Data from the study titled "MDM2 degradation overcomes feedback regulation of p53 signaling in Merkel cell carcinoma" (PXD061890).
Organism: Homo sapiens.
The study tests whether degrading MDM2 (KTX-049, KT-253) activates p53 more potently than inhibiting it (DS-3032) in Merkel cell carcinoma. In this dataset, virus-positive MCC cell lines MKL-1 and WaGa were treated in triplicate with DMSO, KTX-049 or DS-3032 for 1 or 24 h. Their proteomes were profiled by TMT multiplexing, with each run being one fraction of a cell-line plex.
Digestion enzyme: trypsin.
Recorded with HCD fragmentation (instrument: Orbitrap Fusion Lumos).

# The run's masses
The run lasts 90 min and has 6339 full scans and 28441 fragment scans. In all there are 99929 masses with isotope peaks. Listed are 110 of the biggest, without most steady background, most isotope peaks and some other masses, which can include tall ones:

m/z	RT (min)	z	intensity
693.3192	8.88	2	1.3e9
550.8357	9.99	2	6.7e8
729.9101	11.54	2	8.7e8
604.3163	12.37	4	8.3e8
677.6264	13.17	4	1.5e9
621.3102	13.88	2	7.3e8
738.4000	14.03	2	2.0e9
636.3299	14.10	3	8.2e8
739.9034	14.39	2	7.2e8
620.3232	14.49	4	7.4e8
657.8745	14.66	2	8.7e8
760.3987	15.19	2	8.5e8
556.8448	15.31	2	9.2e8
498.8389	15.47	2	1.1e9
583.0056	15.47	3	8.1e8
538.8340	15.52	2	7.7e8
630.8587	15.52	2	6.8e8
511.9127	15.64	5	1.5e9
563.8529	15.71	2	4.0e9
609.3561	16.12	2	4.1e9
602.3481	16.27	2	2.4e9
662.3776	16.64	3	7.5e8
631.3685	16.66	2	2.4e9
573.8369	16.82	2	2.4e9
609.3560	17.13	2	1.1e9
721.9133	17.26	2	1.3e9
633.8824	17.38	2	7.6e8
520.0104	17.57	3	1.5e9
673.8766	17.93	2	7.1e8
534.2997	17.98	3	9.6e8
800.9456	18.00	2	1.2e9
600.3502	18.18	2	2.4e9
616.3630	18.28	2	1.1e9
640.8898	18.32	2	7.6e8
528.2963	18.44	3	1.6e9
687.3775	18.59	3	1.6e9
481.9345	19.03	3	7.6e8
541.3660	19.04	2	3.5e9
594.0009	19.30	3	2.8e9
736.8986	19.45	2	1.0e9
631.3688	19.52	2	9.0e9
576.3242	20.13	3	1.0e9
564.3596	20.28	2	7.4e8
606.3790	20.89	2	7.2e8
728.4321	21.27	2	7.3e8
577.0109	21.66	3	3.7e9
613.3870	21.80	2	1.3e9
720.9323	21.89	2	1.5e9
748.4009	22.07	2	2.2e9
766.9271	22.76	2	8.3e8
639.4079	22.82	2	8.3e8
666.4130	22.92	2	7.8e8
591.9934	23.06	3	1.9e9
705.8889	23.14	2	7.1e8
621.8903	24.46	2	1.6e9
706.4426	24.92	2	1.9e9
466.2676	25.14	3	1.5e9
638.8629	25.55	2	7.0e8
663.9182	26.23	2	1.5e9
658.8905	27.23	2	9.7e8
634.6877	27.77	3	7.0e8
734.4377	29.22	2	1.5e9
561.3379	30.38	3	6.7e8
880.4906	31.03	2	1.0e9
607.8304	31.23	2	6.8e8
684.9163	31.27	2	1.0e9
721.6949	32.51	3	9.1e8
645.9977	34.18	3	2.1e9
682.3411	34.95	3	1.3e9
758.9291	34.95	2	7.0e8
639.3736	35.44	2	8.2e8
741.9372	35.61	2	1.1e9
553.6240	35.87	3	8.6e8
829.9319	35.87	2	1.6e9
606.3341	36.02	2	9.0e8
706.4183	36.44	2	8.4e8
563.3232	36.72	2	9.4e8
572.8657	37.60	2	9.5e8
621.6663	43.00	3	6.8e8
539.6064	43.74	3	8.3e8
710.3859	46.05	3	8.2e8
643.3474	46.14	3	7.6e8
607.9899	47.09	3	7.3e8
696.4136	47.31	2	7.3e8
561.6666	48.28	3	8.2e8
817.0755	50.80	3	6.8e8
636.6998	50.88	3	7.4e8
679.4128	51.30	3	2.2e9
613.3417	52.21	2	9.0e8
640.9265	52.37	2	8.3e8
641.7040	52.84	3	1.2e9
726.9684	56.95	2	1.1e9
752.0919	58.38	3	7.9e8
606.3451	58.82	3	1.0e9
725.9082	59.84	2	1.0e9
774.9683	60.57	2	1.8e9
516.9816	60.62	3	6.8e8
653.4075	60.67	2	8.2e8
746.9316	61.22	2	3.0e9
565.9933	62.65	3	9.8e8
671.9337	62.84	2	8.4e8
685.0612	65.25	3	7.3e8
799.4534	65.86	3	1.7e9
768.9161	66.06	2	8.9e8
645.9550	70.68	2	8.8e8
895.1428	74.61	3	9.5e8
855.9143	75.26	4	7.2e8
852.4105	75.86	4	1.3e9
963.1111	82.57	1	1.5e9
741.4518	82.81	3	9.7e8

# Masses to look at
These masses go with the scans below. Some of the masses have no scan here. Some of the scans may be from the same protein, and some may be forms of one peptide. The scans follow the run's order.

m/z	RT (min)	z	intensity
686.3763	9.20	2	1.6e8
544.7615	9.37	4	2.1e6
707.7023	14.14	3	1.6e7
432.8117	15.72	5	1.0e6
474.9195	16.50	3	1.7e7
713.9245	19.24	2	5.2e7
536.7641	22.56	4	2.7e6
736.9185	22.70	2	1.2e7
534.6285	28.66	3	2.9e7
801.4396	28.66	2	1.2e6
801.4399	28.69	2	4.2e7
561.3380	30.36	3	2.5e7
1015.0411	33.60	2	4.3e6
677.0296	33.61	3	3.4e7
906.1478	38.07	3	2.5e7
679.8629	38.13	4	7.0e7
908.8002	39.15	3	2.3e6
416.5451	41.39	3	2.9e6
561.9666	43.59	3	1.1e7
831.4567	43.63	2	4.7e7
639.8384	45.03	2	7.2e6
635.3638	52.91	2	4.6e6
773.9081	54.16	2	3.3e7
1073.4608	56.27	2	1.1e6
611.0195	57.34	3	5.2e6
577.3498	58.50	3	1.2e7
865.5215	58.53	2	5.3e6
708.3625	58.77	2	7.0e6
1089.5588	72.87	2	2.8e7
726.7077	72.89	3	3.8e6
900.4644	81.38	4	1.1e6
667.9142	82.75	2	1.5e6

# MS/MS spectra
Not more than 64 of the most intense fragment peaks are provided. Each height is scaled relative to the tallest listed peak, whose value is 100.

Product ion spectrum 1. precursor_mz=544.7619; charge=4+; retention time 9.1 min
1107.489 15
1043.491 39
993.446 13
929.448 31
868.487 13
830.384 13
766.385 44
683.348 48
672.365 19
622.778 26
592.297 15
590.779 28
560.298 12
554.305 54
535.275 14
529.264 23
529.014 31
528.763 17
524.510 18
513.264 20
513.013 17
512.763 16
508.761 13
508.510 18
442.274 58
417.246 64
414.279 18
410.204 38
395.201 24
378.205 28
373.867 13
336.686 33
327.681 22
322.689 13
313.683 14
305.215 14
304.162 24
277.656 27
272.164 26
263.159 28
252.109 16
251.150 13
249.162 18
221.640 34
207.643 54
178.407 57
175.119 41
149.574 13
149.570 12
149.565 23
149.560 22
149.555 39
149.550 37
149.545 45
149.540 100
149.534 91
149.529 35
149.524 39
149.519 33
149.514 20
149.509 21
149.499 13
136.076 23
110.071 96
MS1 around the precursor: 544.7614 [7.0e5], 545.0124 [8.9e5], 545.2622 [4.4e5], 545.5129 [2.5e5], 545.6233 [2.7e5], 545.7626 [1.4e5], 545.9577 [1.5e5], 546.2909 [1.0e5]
Peak labels: 110.071 [imm. H], 417.246 [y3+], 442.274 [b1+], 554.305 [y4+], 683.348 [y5+], 766.385 [y6-CH4SO+], 175.119 [y1+], 1043.491 [y8-CH4SO+], 410.204 [b4++], 221.640 [b1++], 336.686 [b3++], 529.014 [p-CH4SO++++ isotope], 929.448 [y7-CH4SO+], 263.159 [b2-H2O++], 590.779 [y9-CH4SO++], 277.656 [y4++], 622.778 [y9++], 272.164 [b2++], 304.162 [y2+], 395.201 [b7+++], 529.264 [p-CH4SO++++ 2nd isotope], 136.076 [imm. Y], 327.681 [b3-H2O++], 672.365 [b3+], 414.279 [a1+], 528.763 [p-CH4SO++++], 252.109 [internal HN], 592.297 [b7++], 1107.489 [y8+], 535.275 [b6++], 305.215 [cleaved tag], 993.446 [y7+], 830.384 [y6+], 251.150 [internal IH], 868.487 [b5-CH4SO+]
Putative IDs:
1. (tmtpro)-HTEM(ox)IHNYM(ox)EHLER (confidence 99%)
Source protein: C-Jun-amino-terminal kinase-interacting protein 4 (SPAG9, O60271)

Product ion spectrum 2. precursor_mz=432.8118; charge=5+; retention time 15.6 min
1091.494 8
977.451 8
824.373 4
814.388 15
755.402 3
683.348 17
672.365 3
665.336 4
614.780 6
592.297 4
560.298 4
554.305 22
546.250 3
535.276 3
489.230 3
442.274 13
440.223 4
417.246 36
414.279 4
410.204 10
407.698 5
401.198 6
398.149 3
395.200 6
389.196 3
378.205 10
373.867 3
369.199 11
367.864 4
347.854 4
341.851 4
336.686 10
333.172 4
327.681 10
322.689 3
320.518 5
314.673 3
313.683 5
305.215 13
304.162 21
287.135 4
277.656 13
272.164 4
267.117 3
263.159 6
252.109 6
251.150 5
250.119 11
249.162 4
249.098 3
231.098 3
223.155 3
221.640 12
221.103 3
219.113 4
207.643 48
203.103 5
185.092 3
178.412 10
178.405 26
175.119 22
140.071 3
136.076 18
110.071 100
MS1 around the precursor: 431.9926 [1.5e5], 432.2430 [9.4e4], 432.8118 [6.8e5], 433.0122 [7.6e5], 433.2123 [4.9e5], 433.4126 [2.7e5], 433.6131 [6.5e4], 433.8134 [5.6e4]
Compared with scan 1, this peptide measures about 16.00 Da lighter. Recurring here: scan 1's b7++, b7+++, y1+, y2+, y3+, y4+, y4++ and y5+. Shifted by that mass, divided by the ion's charge: scan 1's y6+ to 814.388, y7+ to 977.451, y8+ to 1091.494, y9++ to 614.780.
Peak labels: 110.071 [imm. H], 417.246 [y3+], 175.119 [y1+], 554.305 [y4+], 304.162 [y2+], 136.076 [imm. Y], 683.348 [y5+], 814.388 [y6+], 305.215 [cleaved tag], 442.274 [b1+], 277.656 [y4++], 221.640 [b1++], 336.686 [b3++], 327.681 [b3-H2O++], 410.204 [b4++], 1091.494 [y8+], 977.451 [y7+], 263.159 [b2-H2O++], 252.109 [internal HN], 395.200 [b7+++], 401.198 [b4-H2O++], 614.780 [y9++], 407.698 [y6++], 203.103 [internal TE-CO], 251.150 [internal IH], 272.164 [b2++], 665.336 [y5-H2O+], 414.279 [a1+], 333.172 [y5-H2O++], 287.135 [y2-NH3+], 592.297 [b7++], 231.098 [internal TE], 535.276 [b6++], 489.230 [y7++], 223.155 [internal IH-CO], 398.149 [internal MEH], 672.365 [b3+], 755.402 [b4-CH4SO+], 546.250 [y8++]
Putative IDs:
1. (tmtpro)-HTEM(ox)IHNYMEHLER (confidence 99%)
Source protein: C-Jun-amino-terminal kinase-interacting protein 4 (SPAG9, O60271)

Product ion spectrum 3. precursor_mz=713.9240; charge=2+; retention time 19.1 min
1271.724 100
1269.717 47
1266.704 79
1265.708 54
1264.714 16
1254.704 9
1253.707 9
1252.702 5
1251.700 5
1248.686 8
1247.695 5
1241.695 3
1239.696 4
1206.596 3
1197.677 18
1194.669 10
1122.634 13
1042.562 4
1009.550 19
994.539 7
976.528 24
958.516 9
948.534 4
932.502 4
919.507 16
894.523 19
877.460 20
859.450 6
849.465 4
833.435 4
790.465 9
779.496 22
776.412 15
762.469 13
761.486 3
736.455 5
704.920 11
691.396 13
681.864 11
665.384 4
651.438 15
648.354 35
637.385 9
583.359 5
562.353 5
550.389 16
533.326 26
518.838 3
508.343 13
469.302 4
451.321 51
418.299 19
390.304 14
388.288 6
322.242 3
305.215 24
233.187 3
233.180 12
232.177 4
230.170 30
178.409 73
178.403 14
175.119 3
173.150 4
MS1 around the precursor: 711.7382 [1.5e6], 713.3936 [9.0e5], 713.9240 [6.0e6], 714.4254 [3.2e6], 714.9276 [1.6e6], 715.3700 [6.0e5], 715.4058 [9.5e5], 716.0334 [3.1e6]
Peak labels: 451.321 [y1+], 648.354 [b3+], 533.326 [b2+], 976.528 [b6+], 305.215 [cleaved tag], 779.496 [y4+], 877.460 [b5+], 1009.550 [y6+], 418.299 [b1+], 894.523 [y5+], 550.389 [y2+], 776.412 [b4+], 651.438 [y3+], 390.304 [a1+], 762.469 [y4-NH3+], 704.920 [p-H2O++], 958.516 [b6-H2O+], 859.450 [b5-H2O+], 948.534 [a6+], 849.465 [a5+], 761.486 [y4-H2O+]
Putative IDs:
1. (tmtpro)-IDDQTVK(tmtpro) (confidence 99%)
Source protein: Ubiquitin carboxyl-terminal hydrolase 10 (USP10, Q14694)

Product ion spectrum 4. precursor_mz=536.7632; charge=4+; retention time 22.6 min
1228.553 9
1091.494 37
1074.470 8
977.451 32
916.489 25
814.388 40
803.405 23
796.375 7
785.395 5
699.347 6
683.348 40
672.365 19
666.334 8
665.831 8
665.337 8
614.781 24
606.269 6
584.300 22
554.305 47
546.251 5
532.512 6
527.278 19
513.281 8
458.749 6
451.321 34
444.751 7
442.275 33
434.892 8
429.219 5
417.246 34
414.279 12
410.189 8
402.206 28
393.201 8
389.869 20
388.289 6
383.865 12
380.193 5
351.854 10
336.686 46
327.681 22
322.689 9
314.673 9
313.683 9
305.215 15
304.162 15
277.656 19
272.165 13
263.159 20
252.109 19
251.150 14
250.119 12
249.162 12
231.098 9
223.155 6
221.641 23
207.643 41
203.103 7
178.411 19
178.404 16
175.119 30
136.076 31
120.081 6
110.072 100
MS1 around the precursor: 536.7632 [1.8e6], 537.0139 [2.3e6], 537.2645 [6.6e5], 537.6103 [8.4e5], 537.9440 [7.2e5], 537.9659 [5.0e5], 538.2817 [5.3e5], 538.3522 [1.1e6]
Against scan 2, the neutral mass is about 16.00 Da lighter. The peaks in common include scan 2's y4+, y4++, y5+, y6+, y7+, y8+, y8++ and y9++. Shifted by that mass, divided by the ion's charge: that scan's b4++ to 402.206, b6++ to 527.278, b7++ to 584.300, b7+++ to 389.869.
Peak labels: 110.072 [imm. H], 554.305 [y4+], 336.686 [b3++], 814.388 [y6+], 683.348 [y5+], 1091.494 [y8+], 417.246 [y3+], 442.275 [b1+], 977.451 [y7+], 136.076 [imm. Y], 175.119 [y1+], 402.206 [b4++], 916.489 [b5+], 614.781 [y9++], 221.641 [b1++], 803.405 [b4+], 327.681 [b3-H2O++], 584.300 [b7++], 263.159 [b2-H2O++], 389.869 [b7+++], 277.656 [y4++], 252.109 [internal HN], 527.278 [b6++], 672.365 [b3+], 304.162 [y2+], 305.215 [cleaved tag], 251.150 [internal IH], 272.165 [b2++], 414.279 [a1+], 351.854 [b6+++], 1228.553 [y9+], 231.098 [internal TE], 666.334 [b8++ isotope], 665.831 [b8++], 410.189 [y9+++], 393.201 [b4-H2O++], 1074.470 [y8-NH3+], 665.337 [y5-H2O+], 796.375 [y6-H2O+], 203.103 [internal TE-CO], 223.155 [internal IH-CO], 606.269 [y9-NH3++], 532.512 [p-NH3++++], 458.749 [b5++], 546.251 [y8++], 785.395 [b4-H2O+], 380.193 [internal EHL]
Putative IDs:
1. (tmtpro)-HTEMIHNYMEHLER (confidence 99%)
Source protein: C-Jun-amino-terminal kinase-interacting protein 4 (SPAG9, O60271)

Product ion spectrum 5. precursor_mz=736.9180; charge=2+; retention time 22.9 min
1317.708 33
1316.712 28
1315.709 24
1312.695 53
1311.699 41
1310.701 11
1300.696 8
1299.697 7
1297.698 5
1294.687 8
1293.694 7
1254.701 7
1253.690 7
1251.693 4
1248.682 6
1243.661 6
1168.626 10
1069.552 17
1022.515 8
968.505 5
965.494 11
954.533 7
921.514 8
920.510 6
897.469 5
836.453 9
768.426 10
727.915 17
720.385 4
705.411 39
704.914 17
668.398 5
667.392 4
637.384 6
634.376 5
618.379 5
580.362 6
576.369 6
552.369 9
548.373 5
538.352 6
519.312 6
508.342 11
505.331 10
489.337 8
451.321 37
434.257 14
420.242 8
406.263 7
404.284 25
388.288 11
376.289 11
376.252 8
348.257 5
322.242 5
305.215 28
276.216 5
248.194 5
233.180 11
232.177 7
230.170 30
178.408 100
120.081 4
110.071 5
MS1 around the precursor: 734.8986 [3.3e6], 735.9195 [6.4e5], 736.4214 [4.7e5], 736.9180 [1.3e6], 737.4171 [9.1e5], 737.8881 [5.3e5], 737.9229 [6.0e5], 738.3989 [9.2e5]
Peak labels: 705.411 [b4+], 451.321 [y1+], 305.215 [cleaved tag], 404.284 [b1+], 1069.552 [y7+], 727.915 [p-H2O++], 508.342 [y2+], 965.494 [b6+], 376.289 [a1+], 505.331 [b2+], 768.426 [y4+], 836.453 [b5+], 1022.515 [b7+], 637.384 [y3+], 576.369 [b3+], 968.505 [y6+], 548.373 [a3+], 897.469 [y5+]
Putative IDs:
1. (tmtpro)-VTAEMEGK(tmtpro) (confidence 99%)
Source protein: Uncharacterized protein C19orf47 (C19orf47, Q8N9M1)

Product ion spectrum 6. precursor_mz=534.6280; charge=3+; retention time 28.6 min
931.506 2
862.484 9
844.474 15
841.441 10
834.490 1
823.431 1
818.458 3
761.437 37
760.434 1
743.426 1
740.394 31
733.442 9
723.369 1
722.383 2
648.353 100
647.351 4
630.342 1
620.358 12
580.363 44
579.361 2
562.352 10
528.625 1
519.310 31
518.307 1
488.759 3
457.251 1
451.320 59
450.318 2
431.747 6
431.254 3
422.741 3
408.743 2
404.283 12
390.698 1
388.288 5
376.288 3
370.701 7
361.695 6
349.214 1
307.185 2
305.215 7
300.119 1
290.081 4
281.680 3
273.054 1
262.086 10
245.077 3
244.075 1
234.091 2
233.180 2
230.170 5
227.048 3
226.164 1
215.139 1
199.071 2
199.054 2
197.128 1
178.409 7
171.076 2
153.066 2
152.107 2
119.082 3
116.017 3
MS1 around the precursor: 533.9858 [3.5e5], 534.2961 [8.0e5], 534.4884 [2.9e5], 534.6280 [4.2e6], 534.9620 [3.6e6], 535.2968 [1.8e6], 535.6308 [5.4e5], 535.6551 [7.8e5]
Peak labels: 648.353 [b3+], 451.320 [y1+], 580.363 [y2+], 761.437 [b4+], 519.310 [b2+], 740.394 [y3+], 844.474 [b5-H2O+], 404.283 [b1+], 620.358 [a3+], 562.352 [y2-H2O+], 841.441 [y4+], 262.086 [internal TC(cam)], 733.442 [a4+], 862.484 [b5+], 370.701 [y3++], 305.215 [cleaved tag], 361.695 [y3-H2O++], 290.081 [internal C(cam)E], 281.680 [y2-H2O++], 376.288 [a1+], 245.077 [internal DE], 722.383 [y3-H2O+], 234.091 [internal TC(cam)-CO], 834.490 [a5+], 823.431 [y4-H2O+], 197.128 [internal LT-H2O], 723.369 [y3-NH3+], 743.426 [b4-H2O+], 244.075 [internal TC(cam)-H2O], 215.139 [internal LT], 528.625 [p-H2O+++], 630.342 [b3-H2O+], 226.164 [y1++]
Putative IDs:
1. (tmtpro)-VDELTC(cam)EK(tmtpro) (confidence 99%)
Source protein: C-Jun-amino-terminal kinase-interacting protein 4 (SPAG9, O60271)

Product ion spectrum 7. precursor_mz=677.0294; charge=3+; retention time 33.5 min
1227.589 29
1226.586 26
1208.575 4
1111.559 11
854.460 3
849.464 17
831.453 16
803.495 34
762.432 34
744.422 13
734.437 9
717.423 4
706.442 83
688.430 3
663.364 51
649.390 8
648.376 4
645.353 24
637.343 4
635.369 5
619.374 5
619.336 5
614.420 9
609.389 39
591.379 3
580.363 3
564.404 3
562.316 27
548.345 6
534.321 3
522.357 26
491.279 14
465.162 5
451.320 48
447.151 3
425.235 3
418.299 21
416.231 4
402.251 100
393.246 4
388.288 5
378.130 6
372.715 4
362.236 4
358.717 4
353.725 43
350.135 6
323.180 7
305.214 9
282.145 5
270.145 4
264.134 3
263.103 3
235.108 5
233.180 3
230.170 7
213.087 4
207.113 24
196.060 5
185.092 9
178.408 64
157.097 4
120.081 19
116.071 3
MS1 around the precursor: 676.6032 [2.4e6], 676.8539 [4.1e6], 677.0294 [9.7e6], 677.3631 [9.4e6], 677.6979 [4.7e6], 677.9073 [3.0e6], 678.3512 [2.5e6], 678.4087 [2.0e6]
Peak labels: 402.251 [y5++], 706.442 [y4+], 663.364 [b4+], 451.320 [y1+], 353.725 [y4++], 609.389 [y3+], 762.432 [b5+], 803.495 [y5+], 1227.589 [b9+ isotope], 562.316 [b3+], 1226.586 [b9+], 522.357 [y2+], 207.113 [internal SF-CO], 645.353 [b4-H2O+], 120.081 [imm. F], 849.464 [b6+], 831.453 [b6-H2O+], 491.279 [b2+], 744.422 [b5-H2O+], 1111.559 [b8+], 185.092 [internal PS], 305.214 [cleaved tag], 734.437 [a5+], 350.135 [internal SFD], 378.130 [internal FDD], 235.108 [internal SF], 635.369 [a4+], 465.162 [internal SFDD], 282.145 [internal PPS], 362.236 [b1+], 1208.575 [b9-H2O+], 213.087 [internal DP], 157.097 [internal PS-CO], 393.246 [y5-H2O++], 263.103 [internal FD], 534.321 [a3+], 591.379 [y3-H2O+], 688.430 [y4-H2O+], 264.134 [internal PPS-H2O]
Putative IDs:
1. (tmtpro)-GEATVSFDDPPSAK(tmtpro) (confidence 99%)
Source protein: TATA-binding protein-associated factor 2N (TAF15, Q92804) (or a close relative)

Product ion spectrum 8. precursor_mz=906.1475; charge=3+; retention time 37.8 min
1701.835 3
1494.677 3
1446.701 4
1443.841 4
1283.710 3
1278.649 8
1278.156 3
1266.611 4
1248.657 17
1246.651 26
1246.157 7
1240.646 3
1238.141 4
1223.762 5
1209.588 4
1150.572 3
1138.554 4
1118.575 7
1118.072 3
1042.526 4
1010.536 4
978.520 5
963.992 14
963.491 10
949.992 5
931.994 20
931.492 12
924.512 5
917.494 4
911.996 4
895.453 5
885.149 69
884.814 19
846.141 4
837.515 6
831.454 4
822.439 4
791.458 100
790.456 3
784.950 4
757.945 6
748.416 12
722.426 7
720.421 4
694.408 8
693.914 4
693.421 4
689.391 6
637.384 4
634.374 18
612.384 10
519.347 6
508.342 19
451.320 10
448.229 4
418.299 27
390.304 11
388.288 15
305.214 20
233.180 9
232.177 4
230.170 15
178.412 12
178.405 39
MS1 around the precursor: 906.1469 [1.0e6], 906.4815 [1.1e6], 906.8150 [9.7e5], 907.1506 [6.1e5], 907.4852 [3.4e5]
Peak labels: 791.458 [y5+], 418.299 [b1+], 305.214 [cleaved tag], 884.814 [p-CH4SO+++], 508.342 [y2+], 634.374 [b3+], 963.992 [b11++ isotope], 748.416 [b4+], 390.304 [a1+], 612.384 [y6++], 451.320 [y1+], 963.491 [b11++], 694.408 [y4+], 722.426 [y8++], 757.945 [y9++], 519.347 [b2+], 1223.762 [y6+], 978.520 [b6-CH4SO+], 895.453 [b5+], 693.914 [y7++], 1266.611 [b9-CH4SO+], 637.384 [y3+], 1042.526 [b6+], 1443.841 [y8+], 720.421 [a4+], 831.454 [b5-CH4SO+], 693.421 [internal YK(tmtpro)P], 1209.588 [b8-CH4SO+], 1138.554 [b7-CH4SO+]
Putative IDs:
1. (tmtpro)-ITDNM(ox)FC(cam)AGYK(tmtpro)PGEGK(tmtpro) (confidence 99%)
Source protein: Prothrombin (F2, P00735, Bos taurus), a common contaminant

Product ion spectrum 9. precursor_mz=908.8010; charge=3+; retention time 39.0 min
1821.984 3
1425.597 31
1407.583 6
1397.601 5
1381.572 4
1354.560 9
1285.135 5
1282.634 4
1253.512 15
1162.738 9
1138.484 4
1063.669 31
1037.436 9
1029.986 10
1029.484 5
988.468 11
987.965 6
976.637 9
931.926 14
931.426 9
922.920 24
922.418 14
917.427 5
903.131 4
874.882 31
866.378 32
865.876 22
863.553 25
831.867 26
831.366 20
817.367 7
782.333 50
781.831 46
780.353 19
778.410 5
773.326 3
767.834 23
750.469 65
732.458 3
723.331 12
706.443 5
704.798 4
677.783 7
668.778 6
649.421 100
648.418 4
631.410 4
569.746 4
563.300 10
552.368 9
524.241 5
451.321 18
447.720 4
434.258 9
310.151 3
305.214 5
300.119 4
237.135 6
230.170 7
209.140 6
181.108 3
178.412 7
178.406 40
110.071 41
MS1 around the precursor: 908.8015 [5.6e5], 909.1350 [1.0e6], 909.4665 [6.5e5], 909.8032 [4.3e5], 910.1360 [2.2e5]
Peak labels: 649.421 [y3+], 750.469 [y4+], 782.333 [b11++ isotope], 781.831 [b11++], 110.071 [imm. H], 866.378 [b13-H2O++ isotope], 1063.669 [y7+], 1425.597 [b10+], 874.882 [b13++], 831.867 [b12++ isotope], 863.553 [y5+], 922.920 [b14-H2O++ isotope], 865.876 [b13-H2O++], 831.366 [b12++], 780.353 [b4+], 451.321 [y1+], 1253.512 [b8+], 922.418 [b14-H2O++], 931.926 [b14++ isotope], 723.331 [b3+], 988.468 [b15++ isotope], 563.300 [b2+], 1029.986 [b16-H2O++ isotope], 1162.738 [y8+], 976.637 [y6+], 1354.560 [b9+], 931.426 [b14++], 1037.436 [b6+], 434.258 [b1+], 552.368 [y2+], 237.135 [internal HV], 209.140 [internal HV-CO], 1407.583 [b10-H2O+], 987.965 [b15++], 305.214 [cleaved tag], 1029.484 [b16-H2O++], 1397.601 [a10+], 903.131 [p-NH3+++], 1138.484 [b7+], 631.410 [y3-H2O+], 732.458 [y4-H2O+], 310.151 [internal TAH]
Putative IDs:
1. (tmtpro)-EEC(cam)GPC(cam)TDTAHVSLITPTK(tmtpro) (confidence 99%)
Source protein: AN1-type zinc finger protein 3 (ZFAND3, Q9H8U3)

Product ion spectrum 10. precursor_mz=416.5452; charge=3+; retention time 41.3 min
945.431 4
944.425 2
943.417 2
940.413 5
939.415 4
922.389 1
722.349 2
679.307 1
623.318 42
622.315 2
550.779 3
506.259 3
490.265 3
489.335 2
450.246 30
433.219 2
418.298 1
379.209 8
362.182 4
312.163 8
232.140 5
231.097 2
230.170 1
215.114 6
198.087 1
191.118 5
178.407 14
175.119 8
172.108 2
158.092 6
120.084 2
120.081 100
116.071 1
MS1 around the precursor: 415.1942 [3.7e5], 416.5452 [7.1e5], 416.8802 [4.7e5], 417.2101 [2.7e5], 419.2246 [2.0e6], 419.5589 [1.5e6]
Peak labels: none made
Putative IDs: unassigned

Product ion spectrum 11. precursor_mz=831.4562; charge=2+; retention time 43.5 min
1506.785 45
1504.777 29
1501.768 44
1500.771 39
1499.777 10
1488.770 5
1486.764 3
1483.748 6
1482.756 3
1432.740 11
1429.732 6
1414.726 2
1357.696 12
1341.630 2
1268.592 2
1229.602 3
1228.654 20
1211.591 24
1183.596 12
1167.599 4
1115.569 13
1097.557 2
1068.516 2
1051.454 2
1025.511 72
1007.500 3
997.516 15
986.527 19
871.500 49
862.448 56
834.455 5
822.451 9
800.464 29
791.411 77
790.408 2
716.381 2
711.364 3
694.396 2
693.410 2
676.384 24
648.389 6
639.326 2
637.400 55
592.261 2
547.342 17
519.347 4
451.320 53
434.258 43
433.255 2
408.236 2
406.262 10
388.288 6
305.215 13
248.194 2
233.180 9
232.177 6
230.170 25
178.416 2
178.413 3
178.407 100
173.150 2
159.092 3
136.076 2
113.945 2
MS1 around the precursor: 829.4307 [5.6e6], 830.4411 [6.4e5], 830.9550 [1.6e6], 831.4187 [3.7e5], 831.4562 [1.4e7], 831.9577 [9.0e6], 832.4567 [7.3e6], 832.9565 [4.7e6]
Peak labels: 791.411 [b4+], 1025.511 [b6+], 862.448 [b5+], 637.400 [y2+], 451.320 [y1+], 871.500 [y4+], 434.258 [b1+], 800.464 [y3+], 676.384 [b3+], 1211.591 [b7+], 1228.654 [y7+], 986.527 [y5+], 547.342 [b2+], 997.516 [a6+], 305.215 [cleaved tag], 1115.569 [y6+], 1183.596 [a7+], 406.262 [a1+], 822.451 [p-H2O++], 648.389 [a3+], 834.455 [a5+], 519.347 [a2+], 159.092 [imm. W], 1007.500 [b6-H2O+], 1097.557 [y6-H2O+], 136.076 [imm. Y]
Putative IDs:
1. (tmtpro)-ELEDAYWK(tmtpro) (confidence 99%)
Source protein: Coiled-coil domain-containing protein 124 (CCDC124, Q96CT7)

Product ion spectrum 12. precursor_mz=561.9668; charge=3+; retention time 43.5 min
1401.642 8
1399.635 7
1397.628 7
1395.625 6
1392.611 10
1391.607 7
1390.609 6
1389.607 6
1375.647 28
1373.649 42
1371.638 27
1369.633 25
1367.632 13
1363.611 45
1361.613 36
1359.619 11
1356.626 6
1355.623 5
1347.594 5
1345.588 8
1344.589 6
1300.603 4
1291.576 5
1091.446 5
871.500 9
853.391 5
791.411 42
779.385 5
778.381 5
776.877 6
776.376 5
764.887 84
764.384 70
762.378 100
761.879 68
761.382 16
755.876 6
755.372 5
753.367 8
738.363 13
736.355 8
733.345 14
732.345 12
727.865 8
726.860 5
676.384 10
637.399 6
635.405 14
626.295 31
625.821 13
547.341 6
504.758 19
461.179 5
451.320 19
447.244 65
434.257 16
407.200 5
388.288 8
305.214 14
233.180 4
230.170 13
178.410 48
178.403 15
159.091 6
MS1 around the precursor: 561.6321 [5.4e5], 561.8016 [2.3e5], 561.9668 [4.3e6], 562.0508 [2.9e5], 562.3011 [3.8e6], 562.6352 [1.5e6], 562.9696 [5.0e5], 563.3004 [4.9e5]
Peak labels: 451.320 [y1+], 504.758 [y5++], 434.257 [b1+], 305.214 [cleaved tag], 625.821 [y7++], 676.384 [b3+], 871.500 [y4+], 159.091 [imm. W], 547.341 [b2+], 637.399 [y2+]
Putative IDs:
1. (tmtpro)-ELEDAYWK(tmtpro) with a sodium ion in place of a proton (+21.982 Da); the site is not settled (confidence 40%)
Source protein: Coiled-coil domain-containing protein 124 (CCDC124, Q96CT7), if the peptide is right

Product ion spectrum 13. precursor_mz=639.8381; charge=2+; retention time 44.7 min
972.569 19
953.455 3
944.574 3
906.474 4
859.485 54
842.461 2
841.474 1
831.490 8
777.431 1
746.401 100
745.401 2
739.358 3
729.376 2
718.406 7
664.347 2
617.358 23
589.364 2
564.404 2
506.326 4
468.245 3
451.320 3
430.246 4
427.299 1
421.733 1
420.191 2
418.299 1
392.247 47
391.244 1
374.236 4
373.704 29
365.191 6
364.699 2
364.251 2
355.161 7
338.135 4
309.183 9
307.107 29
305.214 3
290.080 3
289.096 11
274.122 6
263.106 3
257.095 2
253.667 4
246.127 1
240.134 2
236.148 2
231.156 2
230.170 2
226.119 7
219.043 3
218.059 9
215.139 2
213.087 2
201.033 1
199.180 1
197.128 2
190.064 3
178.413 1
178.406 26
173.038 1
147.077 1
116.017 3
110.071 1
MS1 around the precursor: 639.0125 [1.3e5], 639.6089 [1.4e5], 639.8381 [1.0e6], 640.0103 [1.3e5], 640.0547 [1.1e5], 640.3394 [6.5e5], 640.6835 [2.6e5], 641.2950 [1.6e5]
Peak labels: 746.401 [b4+], 859.485 [b5+], 392.247 [b1+], 307.107 [y3+], 617.358 [b3+], 972.569 [b6+], 289.096 [y3-H2O+], 218.059 [internal C(cam)G], 831.490 [a5+], 718.406 [a4+], 355.161 [internal PQE], 226.119 [internal PQ], 274.122 [internal LC(cam)], 305.214 [cleaved tag], 944.574 [a6+], 190.064 [internal C(cam)G-CO], 468.245 [internal PQEL], 589.364 [a3+], 420.191 [y4+], 842.461 [b5-NH3+], 364.251 [a1+], 729.376 [b4-NH3+], 841.474 [b5-H2O+], 246.127 [internal LC(cam)-CO], 147.077 [y2+]
Putative IDs:
1. (tmtpro)-SPQELLC(cam)GA (confidence 99%)
Source protein: Prothrombin (F2, P00735, Bos taurus), a common contaminant

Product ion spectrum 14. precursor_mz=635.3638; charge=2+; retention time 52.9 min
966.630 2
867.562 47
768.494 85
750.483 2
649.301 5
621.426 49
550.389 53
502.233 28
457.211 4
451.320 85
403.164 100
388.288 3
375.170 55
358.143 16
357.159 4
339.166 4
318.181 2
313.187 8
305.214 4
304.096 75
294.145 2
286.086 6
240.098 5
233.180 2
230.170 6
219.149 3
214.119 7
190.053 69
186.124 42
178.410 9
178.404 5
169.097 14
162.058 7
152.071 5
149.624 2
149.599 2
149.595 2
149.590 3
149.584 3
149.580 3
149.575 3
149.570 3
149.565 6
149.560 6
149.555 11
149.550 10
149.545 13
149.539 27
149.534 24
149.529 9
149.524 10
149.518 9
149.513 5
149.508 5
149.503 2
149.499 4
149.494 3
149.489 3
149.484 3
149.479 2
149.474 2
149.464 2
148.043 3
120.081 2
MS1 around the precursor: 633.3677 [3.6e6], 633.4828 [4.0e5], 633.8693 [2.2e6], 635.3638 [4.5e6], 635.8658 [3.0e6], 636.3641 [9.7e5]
Peak labels: 403.164 [b3+], 451.320 [y1+], 768.494 [y4+], 304.096 [b2+], 190.053 [b1+], 375.170 [a3+], 550.389 [y2+], 621.426 [y3+], 867.562 [y5+], 186.124 [internal NV-CO], 502.233 [b4+], 313.187 [internal NVV], 214.119 [internal NV], 162.058 [a1+], 286.086 [b2-H2O+], 240.098 [b2-CH4SO+], 649.301 [b5+], 305.214 [cleaved tag], 339.166 [b3-CH4SO+], 750.483 [y4-H2O+], 318.181 [internal VFA], 120.081 [imm. F], 966.630 [y6+]
Putative IDs:
1. (ac)-M(ox)NVVFAVK(tmtpro) (confidence 99%)
Source protein: Vacuolar protein sorting-associated protein 45 (VPS45, Q9NRW7)

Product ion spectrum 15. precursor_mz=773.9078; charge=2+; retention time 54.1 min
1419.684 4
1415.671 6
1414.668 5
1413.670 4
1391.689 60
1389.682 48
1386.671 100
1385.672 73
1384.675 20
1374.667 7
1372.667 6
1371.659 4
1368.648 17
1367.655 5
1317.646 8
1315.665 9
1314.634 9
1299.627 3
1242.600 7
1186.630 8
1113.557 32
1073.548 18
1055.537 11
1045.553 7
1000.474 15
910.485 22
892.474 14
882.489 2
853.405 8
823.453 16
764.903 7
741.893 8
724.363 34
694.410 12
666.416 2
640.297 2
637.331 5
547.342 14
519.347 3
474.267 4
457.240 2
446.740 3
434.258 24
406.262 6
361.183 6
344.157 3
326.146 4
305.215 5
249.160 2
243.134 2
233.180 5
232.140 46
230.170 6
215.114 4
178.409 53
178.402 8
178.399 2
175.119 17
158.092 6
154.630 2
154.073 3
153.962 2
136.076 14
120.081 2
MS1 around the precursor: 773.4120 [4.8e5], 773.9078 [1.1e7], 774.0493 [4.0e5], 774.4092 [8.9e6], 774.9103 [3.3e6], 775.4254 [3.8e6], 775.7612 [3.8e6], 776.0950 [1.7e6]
Peak labels: 232.140 [y2+], 724.363 [y6+], 1113.557 [y9+], 434.258 [b1+], 910.485 [b5+], 1073.548 [b6+], 175.119 [y1+], 823.453 [b4+], 1000.474 [y8+], 892.474 [b5-H2O+], 136.076 [imm. Y], 547.342 [b2+], 694.410 [b3+], 1055.537 [b6-H2O+], 1315.665 [b8+], 1186.630 [b7+], 853.405 [y7+], 764.903 [p-H2O++], 1045.553 [a6+], 158.092 [y1-NH3+], 361.183 [y3+], 406.262 [a1+], 637.331 [y5+], 305.215 [cleaved tag], 474.267 [y4+], 215.114 [y2-NH3+], 344.157 [y3-NH3+], 519.347 [a2+], 120.081 [imm. F], 666.416 [a3+], 457.240 [y4-NH3+], 882.489 [a5+], 243.134 [internal IE]
Putative IDs:
1. (tmtpro)-ELFESYIEGR (confidence 99%)
Source protein: Prothrombin (F2, P00735, Bos taurus), a common contaminant

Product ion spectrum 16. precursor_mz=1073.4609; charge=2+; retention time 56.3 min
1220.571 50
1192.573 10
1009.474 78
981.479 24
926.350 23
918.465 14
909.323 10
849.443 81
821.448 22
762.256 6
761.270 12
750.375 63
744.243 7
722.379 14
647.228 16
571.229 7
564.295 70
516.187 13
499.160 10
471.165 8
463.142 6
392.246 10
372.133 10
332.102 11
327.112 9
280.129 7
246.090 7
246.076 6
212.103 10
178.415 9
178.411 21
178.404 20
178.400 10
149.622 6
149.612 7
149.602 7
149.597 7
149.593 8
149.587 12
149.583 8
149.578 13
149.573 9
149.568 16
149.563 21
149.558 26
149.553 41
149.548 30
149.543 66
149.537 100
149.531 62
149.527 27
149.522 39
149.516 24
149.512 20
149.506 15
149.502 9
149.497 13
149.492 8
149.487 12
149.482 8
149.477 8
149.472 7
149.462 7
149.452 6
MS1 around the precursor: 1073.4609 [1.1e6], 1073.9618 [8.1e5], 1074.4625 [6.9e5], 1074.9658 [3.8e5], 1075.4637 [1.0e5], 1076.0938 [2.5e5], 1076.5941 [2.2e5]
Peak labels: 849.443 [b5+], 1009.474 [b6+], 564.295 [b3+], 750.375 [b4+], 1220.571 [b8+], 981.479 [a6+], 926.350 [y8+], 821.448 [a5+], 647.228 [internal PSC(cam)GNM], 722.379 [a4+], 516.187 [internal PSC(cam)GN], 332.102 [internal C(cam)GN], 909.323 [y8-NH3+], 392.246 [b1+], 1192.573 [a8+], 372.133 [internal C(cam)PN], 280.129 [y2+], 463.142 [internal C(cam)GNM]
Putative IDs:
1. (tmtpro)-SGDWVC(cam)PNPSC(cam)GNMNF (confidence 85%)
Source protein: TATA-binding protein-associated factor 2N (TAF15, Q92804)

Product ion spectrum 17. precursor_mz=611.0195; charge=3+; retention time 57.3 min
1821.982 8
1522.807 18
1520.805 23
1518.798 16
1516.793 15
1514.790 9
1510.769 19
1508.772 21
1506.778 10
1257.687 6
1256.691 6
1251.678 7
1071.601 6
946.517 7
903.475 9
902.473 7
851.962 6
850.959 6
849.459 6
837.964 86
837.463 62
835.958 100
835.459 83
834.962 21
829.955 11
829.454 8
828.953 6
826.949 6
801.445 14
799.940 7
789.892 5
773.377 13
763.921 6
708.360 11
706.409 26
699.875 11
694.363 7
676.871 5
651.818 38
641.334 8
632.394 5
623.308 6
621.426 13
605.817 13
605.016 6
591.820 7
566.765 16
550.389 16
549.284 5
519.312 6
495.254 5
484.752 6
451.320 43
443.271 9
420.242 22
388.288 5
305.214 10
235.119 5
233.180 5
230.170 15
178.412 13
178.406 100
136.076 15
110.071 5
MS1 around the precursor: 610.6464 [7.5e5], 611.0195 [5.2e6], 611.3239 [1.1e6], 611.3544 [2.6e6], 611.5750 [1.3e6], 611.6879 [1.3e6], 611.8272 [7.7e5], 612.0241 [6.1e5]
Peak labels: none made
Putative IDs: no peptide assigned

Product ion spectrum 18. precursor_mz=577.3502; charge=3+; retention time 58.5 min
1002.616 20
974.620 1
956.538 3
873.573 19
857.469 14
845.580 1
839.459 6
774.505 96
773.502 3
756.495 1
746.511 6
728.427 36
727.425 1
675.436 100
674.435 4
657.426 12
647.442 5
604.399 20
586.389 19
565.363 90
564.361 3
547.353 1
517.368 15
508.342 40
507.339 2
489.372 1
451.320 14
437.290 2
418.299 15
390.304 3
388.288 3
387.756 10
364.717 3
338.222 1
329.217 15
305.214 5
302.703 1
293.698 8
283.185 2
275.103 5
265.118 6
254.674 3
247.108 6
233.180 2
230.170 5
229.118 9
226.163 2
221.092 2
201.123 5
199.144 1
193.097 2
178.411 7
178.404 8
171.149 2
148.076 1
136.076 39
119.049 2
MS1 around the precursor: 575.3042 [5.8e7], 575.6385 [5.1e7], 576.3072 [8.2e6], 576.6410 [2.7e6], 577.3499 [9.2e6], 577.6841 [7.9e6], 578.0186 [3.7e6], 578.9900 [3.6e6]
Peak labels: 675.436 [b4+], 774.505 [b5+], 565.363 [y3+], 508.342 [y2+], 136.076 [imm. Y], 728.427 [y4+], 604.399 [b3+], 1002.616 [b7+], 586.389 [b3-H2O+], 873.573 [b6+], 418.299 [b1+], 517.368 [b2+], 451.320 [y1+], 857.469 [y5+], 657.426 [b4-H2O+], 229.118 [internal VE], 746.511 [a5+], 839.459 [y5-H2O+], 647.442 [a4+], 305.214 [cleaved tag], 201.123 [internal VE-CO], 956.538 [y6+], 364.717 [y4++], 254.674 [y2++], 390.304 [a1+], 171.149 [internal VV-CO], 221.092 [internal YG], 193.097 [internal YG-CO], 283.185 [y3++], 226.163 [y1++], 974.620 [a7+], 756.495 [b5-H2O+], 489.372 [a2+], 547.353 [y3-H2O+], 199.144 [internal VV], 845.580 [a6+]
Putative IDs:
1. (tmtpro)-LVSAVVEYGGK(tmtpro) (confidence 99%)
Source protein: Vacuolar protein sorting-associated protein 45 (VPS45, Q9NRW7)

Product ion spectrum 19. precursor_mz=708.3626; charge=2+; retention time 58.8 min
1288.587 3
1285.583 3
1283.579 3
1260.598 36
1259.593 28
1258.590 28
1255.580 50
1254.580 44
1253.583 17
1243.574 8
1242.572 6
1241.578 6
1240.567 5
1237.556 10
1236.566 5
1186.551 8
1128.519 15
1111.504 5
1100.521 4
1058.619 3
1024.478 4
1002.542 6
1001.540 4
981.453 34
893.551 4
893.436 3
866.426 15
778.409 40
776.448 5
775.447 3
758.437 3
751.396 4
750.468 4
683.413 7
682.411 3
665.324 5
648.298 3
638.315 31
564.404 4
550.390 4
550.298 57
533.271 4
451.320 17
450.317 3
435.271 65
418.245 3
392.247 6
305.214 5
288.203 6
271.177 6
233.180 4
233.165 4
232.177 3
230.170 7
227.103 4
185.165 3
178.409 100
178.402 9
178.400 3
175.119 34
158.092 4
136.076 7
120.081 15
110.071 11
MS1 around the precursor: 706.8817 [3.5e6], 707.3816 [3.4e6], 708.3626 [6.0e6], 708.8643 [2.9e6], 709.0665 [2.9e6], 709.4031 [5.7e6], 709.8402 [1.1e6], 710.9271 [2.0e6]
Peak labels: 435.271 [y3+], 550.298 [y4+], 778.409 [y6+], 175.119 [y1+], 981.453 [b6+], 638.315 [b3+], 1128.519 [b7+], 866.426 [b5+], 120.081 [imm. F], 288.203 [y2+], 392.247 [b1+], 271.177 [y2-NH3+], 665.324 [y5+], 305.214 [cleaved tag], 1100.521 [a7+], 158.092 [y1-NH3+], 533.271 [y4-NH3+], 751.396 [b4+], 1024.478 [y8+], 418.245 [y3-NH3+], 648.298 [y5-NH3+], 893.436 [y7+]
Putative IDs:
1. (tmtpro)-SMDIDDFIR (confidence 99%)
Source protein: Dimethyladenosine transferase (DIMT1, Q9UNQ2)

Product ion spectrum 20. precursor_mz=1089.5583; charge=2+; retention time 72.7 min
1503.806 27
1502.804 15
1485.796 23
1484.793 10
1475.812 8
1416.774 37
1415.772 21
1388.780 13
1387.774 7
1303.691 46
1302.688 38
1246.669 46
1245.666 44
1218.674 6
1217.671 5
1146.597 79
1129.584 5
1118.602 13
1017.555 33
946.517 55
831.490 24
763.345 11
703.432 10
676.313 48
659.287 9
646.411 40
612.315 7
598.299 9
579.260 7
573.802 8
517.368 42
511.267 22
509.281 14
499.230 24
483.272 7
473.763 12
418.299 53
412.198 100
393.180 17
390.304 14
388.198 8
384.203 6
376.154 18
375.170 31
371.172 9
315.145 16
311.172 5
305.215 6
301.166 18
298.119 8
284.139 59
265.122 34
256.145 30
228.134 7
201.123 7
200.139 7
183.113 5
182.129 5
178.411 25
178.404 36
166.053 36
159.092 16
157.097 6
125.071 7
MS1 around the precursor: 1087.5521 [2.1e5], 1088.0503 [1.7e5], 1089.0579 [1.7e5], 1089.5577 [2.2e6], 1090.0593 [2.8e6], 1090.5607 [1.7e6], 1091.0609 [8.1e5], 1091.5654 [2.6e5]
Peak labels: 412.198 [internal PWQ], 1146.597 [b8+], 284.139 [internal PW], 946.517 [b6+], 418.299 [b1+], 676.313 [y5+], 1246.669 [b9+ isotope], 1303.691 [b10+ isotope], 1245.666 [b9+], 517.368 [b2+], 646.411 [b3+], 1302.688 [b10+], 166.053 [y1+], 265.122 [y2+], 1017.555 [b7+], 375.170 [y3-H2O+], 256.145 [internal PW-CO], 1503.806 [b12+ isotope], 831.490 [b5+], 499.230 [internal SPWQ], 511.267 [internal PWQV], 1415.772 [b11+], 376.154 [y3-NH3+], 393.180 [y3+], 315.145 [internal WQ], 159.092 [imm. W], 1502.804 [b12+], 390.304 [a1+], 1118.602 [a8+], 763.345 [y6+], 1484.793 [b12-H2O+], 703.432 [b4+], 371.172 [internal SPW], 659.287 [y5-NH3+], 1387.774 [a11+], 200.139 [internal QV-CO], 612.315 [y5-CH4SO+], 228.134 [internal QV], 579.260 [y4+], 201.123 [y2-CH4SO+], 157.097 [internal VG], 1218.674 [a9+ isotope], 305.215 [cleaved tag], 1217.671 [a9+]
Putative IDs:
1. (tmtpro)-IVEGQDAEVGLSPWQVM(ox) (confidence 99%)
Source protein: Prothrombin (F2, P00735, Bos taurus), a common contaminant

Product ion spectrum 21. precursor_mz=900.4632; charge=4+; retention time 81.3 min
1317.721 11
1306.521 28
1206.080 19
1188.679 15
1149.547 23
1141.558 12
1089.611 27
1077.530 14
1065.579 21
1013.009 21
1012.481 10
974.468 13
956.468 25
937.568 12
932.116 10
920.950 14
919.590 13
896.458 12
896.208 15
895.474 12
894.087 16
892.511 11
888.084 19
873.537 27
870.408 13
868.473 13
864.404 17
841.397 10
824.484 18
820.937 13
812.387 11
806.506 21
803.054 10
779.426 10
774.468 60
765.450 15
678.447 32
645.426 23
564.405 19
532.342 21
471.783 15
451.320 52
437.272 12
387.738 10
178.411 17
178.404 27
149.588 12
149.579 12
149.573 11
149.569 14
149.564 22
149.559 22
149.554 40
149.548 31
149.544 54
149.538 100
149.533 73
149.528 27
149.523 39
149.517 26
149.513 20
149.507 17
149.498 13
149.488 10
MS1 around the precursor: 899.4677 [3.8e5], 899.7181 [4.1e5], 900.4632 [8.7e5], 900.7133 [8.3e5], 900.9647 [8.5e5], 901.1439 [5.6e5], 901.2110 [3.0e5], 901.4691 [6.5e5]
Peak labels: 774.468 [b4+], 451.320 [y1+], 678.447 [y3+], 873.537 [b5+], 1089.611 [b7+], 956.468 [y14++], 645.426 [b3+], 532.342 [b2+], 1013.009 [y15++], 806.506 [y4+], 564.405 [y2+], 1206.080 [y18++], 1188.679 [b8+], 896.208 [p-NH3++++], 920.950 [y13++], 1077.530 [y16++], 919.590 [y5+], 896.458 [p-NH3++++ isotope], 1141.558 [y17++], 1317.721 [b9+]
Putative IDs:
1. (tmtpro)-NLLEVSEVEQELAC(cam)QNDHSSALQNIK(tmtpro) with a sodium ion in place of a proton (+21.982 Da) (unlocalised) (confidence 90%)
Source protein: Vacuolar protein sorting-associated protein 45 (VPS45, Q9NRW7)

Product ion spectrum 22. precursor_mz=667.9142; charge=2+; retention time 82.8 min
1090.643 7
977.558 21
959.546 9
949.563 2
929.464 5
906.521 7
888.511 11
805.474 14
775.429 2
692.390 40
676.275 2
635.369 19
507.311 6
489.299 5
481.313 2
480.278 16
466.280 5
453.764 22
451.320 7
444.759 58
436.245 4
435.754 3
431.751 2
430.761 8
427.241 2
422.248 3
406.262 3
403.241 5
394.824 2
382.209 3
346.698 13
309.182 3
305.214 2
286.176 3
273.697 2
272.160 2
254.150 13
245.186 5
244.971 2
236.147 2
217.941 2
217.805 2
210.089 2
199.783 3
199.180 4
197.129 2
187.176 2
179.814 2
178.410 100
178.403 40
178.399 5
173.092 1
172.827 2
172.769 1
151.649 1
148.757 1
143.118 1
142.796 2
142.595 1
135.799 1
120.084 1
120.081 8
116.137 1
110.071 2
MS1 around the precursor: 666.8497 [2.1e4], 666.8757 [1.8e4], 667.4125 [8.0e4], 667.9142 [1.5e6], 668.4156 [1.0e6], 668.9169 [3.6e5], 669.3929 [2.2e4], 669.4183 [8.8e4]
Peak labels: 692.390 [b4+], 977.558 [b7+], 635.369 [b3+], 805.474 [b5+], 254.150 [internal GLT-H2O], 888.511 [b6-H2O+], 959.546 [b7-H2O+], 906.521 [b6+], 1090.643 [b8+], 507.311 [b2+], 245.186 [y2+], 489.299 [b2-H2O+], 406.262 [b1+], 286.176 [internal LTA], 305.214 [cleaved tag], 949.563 [a7+], 272.160 [internal GLT]
Putative IDs:
1. (tmtpro)-TTQGLTALLL (confidence 99%)
Source protein: Vacuolar protein sorting-associated protein 45 (VPS45, Q9NRW7)

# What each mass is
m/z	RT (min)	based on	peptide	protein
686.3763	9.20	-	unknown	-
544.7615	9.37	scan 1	(tmtpro)-HTEM(ox)IHNYM(ox)EHLER	SPAG9
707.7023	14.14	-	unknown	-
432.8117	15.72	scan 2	(tmtpro)-HTEM(ox)IHNYMEHLER	SPAG9
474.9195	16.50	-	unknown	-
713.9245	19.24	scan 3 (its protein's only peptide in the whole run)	(tmtpro)-IDDQTVK(tmtpro)	USP10 (rests on one peptide)
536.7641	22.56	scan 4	(tmtpro)-HTEMIHNYMEHLER	SPAG9
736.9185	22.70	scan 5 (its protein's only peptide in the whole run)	(tmtpro)-VTAEMEGK(tmtpro)	C19orf47 (rests on one peptide)
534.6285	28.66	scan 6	(tmtpro)-VDELTC(cam)EK(tmtpro)	SPAG9
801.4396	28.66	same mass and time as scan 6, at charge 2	(tmtpro)-VDELTC(cam)EK(tmtpro)	SPAG9
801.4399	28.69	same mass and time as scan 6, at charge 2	(tmtpro)-VDELTC(cam)EK(tmtpro)	SPAG9
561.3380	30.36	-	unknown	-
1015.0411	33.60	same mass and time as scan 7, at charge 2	(tmtpro)-GEATVSFDDPPSAK(tmtpro)	TAF15 (or a close relative)
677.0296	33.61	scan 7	(tmtpro)-GEATVSFDDPPSAK(tmtpro)	TAF15 (or a close relative)
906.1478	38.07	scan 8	(tmtpro)-ITDNM(ox)FC(cam)AGYK(tmtpro)PGEGK(tmtpro)	F2 of Bos taurus, a contaminant
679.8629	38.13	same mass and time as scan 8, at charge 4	(tmtpro)-ITDNM(ox)FC(cam)AGYK(tmtpro)PGEGK(tmtpro)	F2 of Bos taurus, a contaminant
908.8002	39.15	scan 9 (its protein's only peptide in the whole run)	(tmtpro)-EEC(cam)GPC(cam)TDTAHVSLITPTK(tmtpro)	ZFAND3 (rests on one peptide)
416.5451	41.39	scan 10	unknown	-
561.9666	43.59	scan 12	(tmtpro)-ELEDAYWK(tmtpro) + a sodium ion in place of a proton (+21.982 Da) (site open) (only a guess)	CCDC124, if the peptide is right
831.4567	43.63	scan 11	(tmtpro)-ELEDAYWK(tmtpro)	CCDC124
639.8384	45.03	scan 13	(tmtpro)-SPQELLC(cam)GA	F2 of Bos taurus, a contaminant
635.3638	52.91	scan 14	(ac)-M(ox)NVVFAVK(tmtpro)	VPS45
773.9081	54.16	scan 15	(tmtpro)-ELFESYIEGR	F2 of Bos taurus, a contaminant
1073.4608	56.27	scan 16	(tmtpro)-SGDWVC(cam)PNPSC(cam)GNMNF	TAF15
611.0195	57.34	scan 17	unknown	-
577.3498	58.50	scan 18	(tmtpro)-LVSAVVEYGGK(tmtpro)	VPS45
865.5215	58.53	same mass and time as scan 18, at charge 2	(tmtpro)-LVSAVVEYGGK(tmtpro)	VPS45
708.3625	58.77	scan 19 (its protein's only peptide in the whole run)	(tmtpro)-SMDIDDFIR	DIMT1 (rests on one peptide)
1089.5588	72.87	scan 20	(tmtpro)-IVEGQDAEVGLSPWQVM(ox)	F2 of Bos taurus, a contaminant
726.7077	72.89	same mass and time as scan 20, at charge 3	(tmtpro)-IVEGQDAEVGLSPWQVM(ox)	F2 of Bos taurus, a contaminant
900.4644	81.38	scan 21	(tmtpro)-NLLEVSEVEQELAC(cam)QNDHSSALQNIK(tmtpro) with a sodium ion in place of a proton (+21.982 Da); the site is not settled	VPS45
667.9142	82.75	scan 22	(tmtpro)-TTQGLTALLL	VPS45

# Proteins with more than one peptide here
- Scans 1, 2, 4 and 6: 2 peptides of C-Jun-amino-terminal kinase-interacting protein 4 (SPAG9, O60271). These scans cover residues 163-176 and 438-445 of its 1321 residues.
- Scans 7 and 16: 2 peptides of TATA-binding protein-associated factor 2N (TAF15, Q92804). These scans cover residues 284-297 and 355-370 of its 592 residues. 1 of the peptides could also come from a close relative.
- Scans 8, 13, 15 and 20: 4 peptides of Prothrombin (F2, P00735, Bos taurus), a common contaminant. These scans cover residues 357-383, 388-396 and 547-562 of its 625 residues.
- Scans 14, 18, 21 and 22: 4 peptides of Vacuolar protein sorting-associated protein 45 (VPS45, Q9NRW7). These scans cover residues 1-8, 158-167, 346-371 and 422-432 of its 570 residues.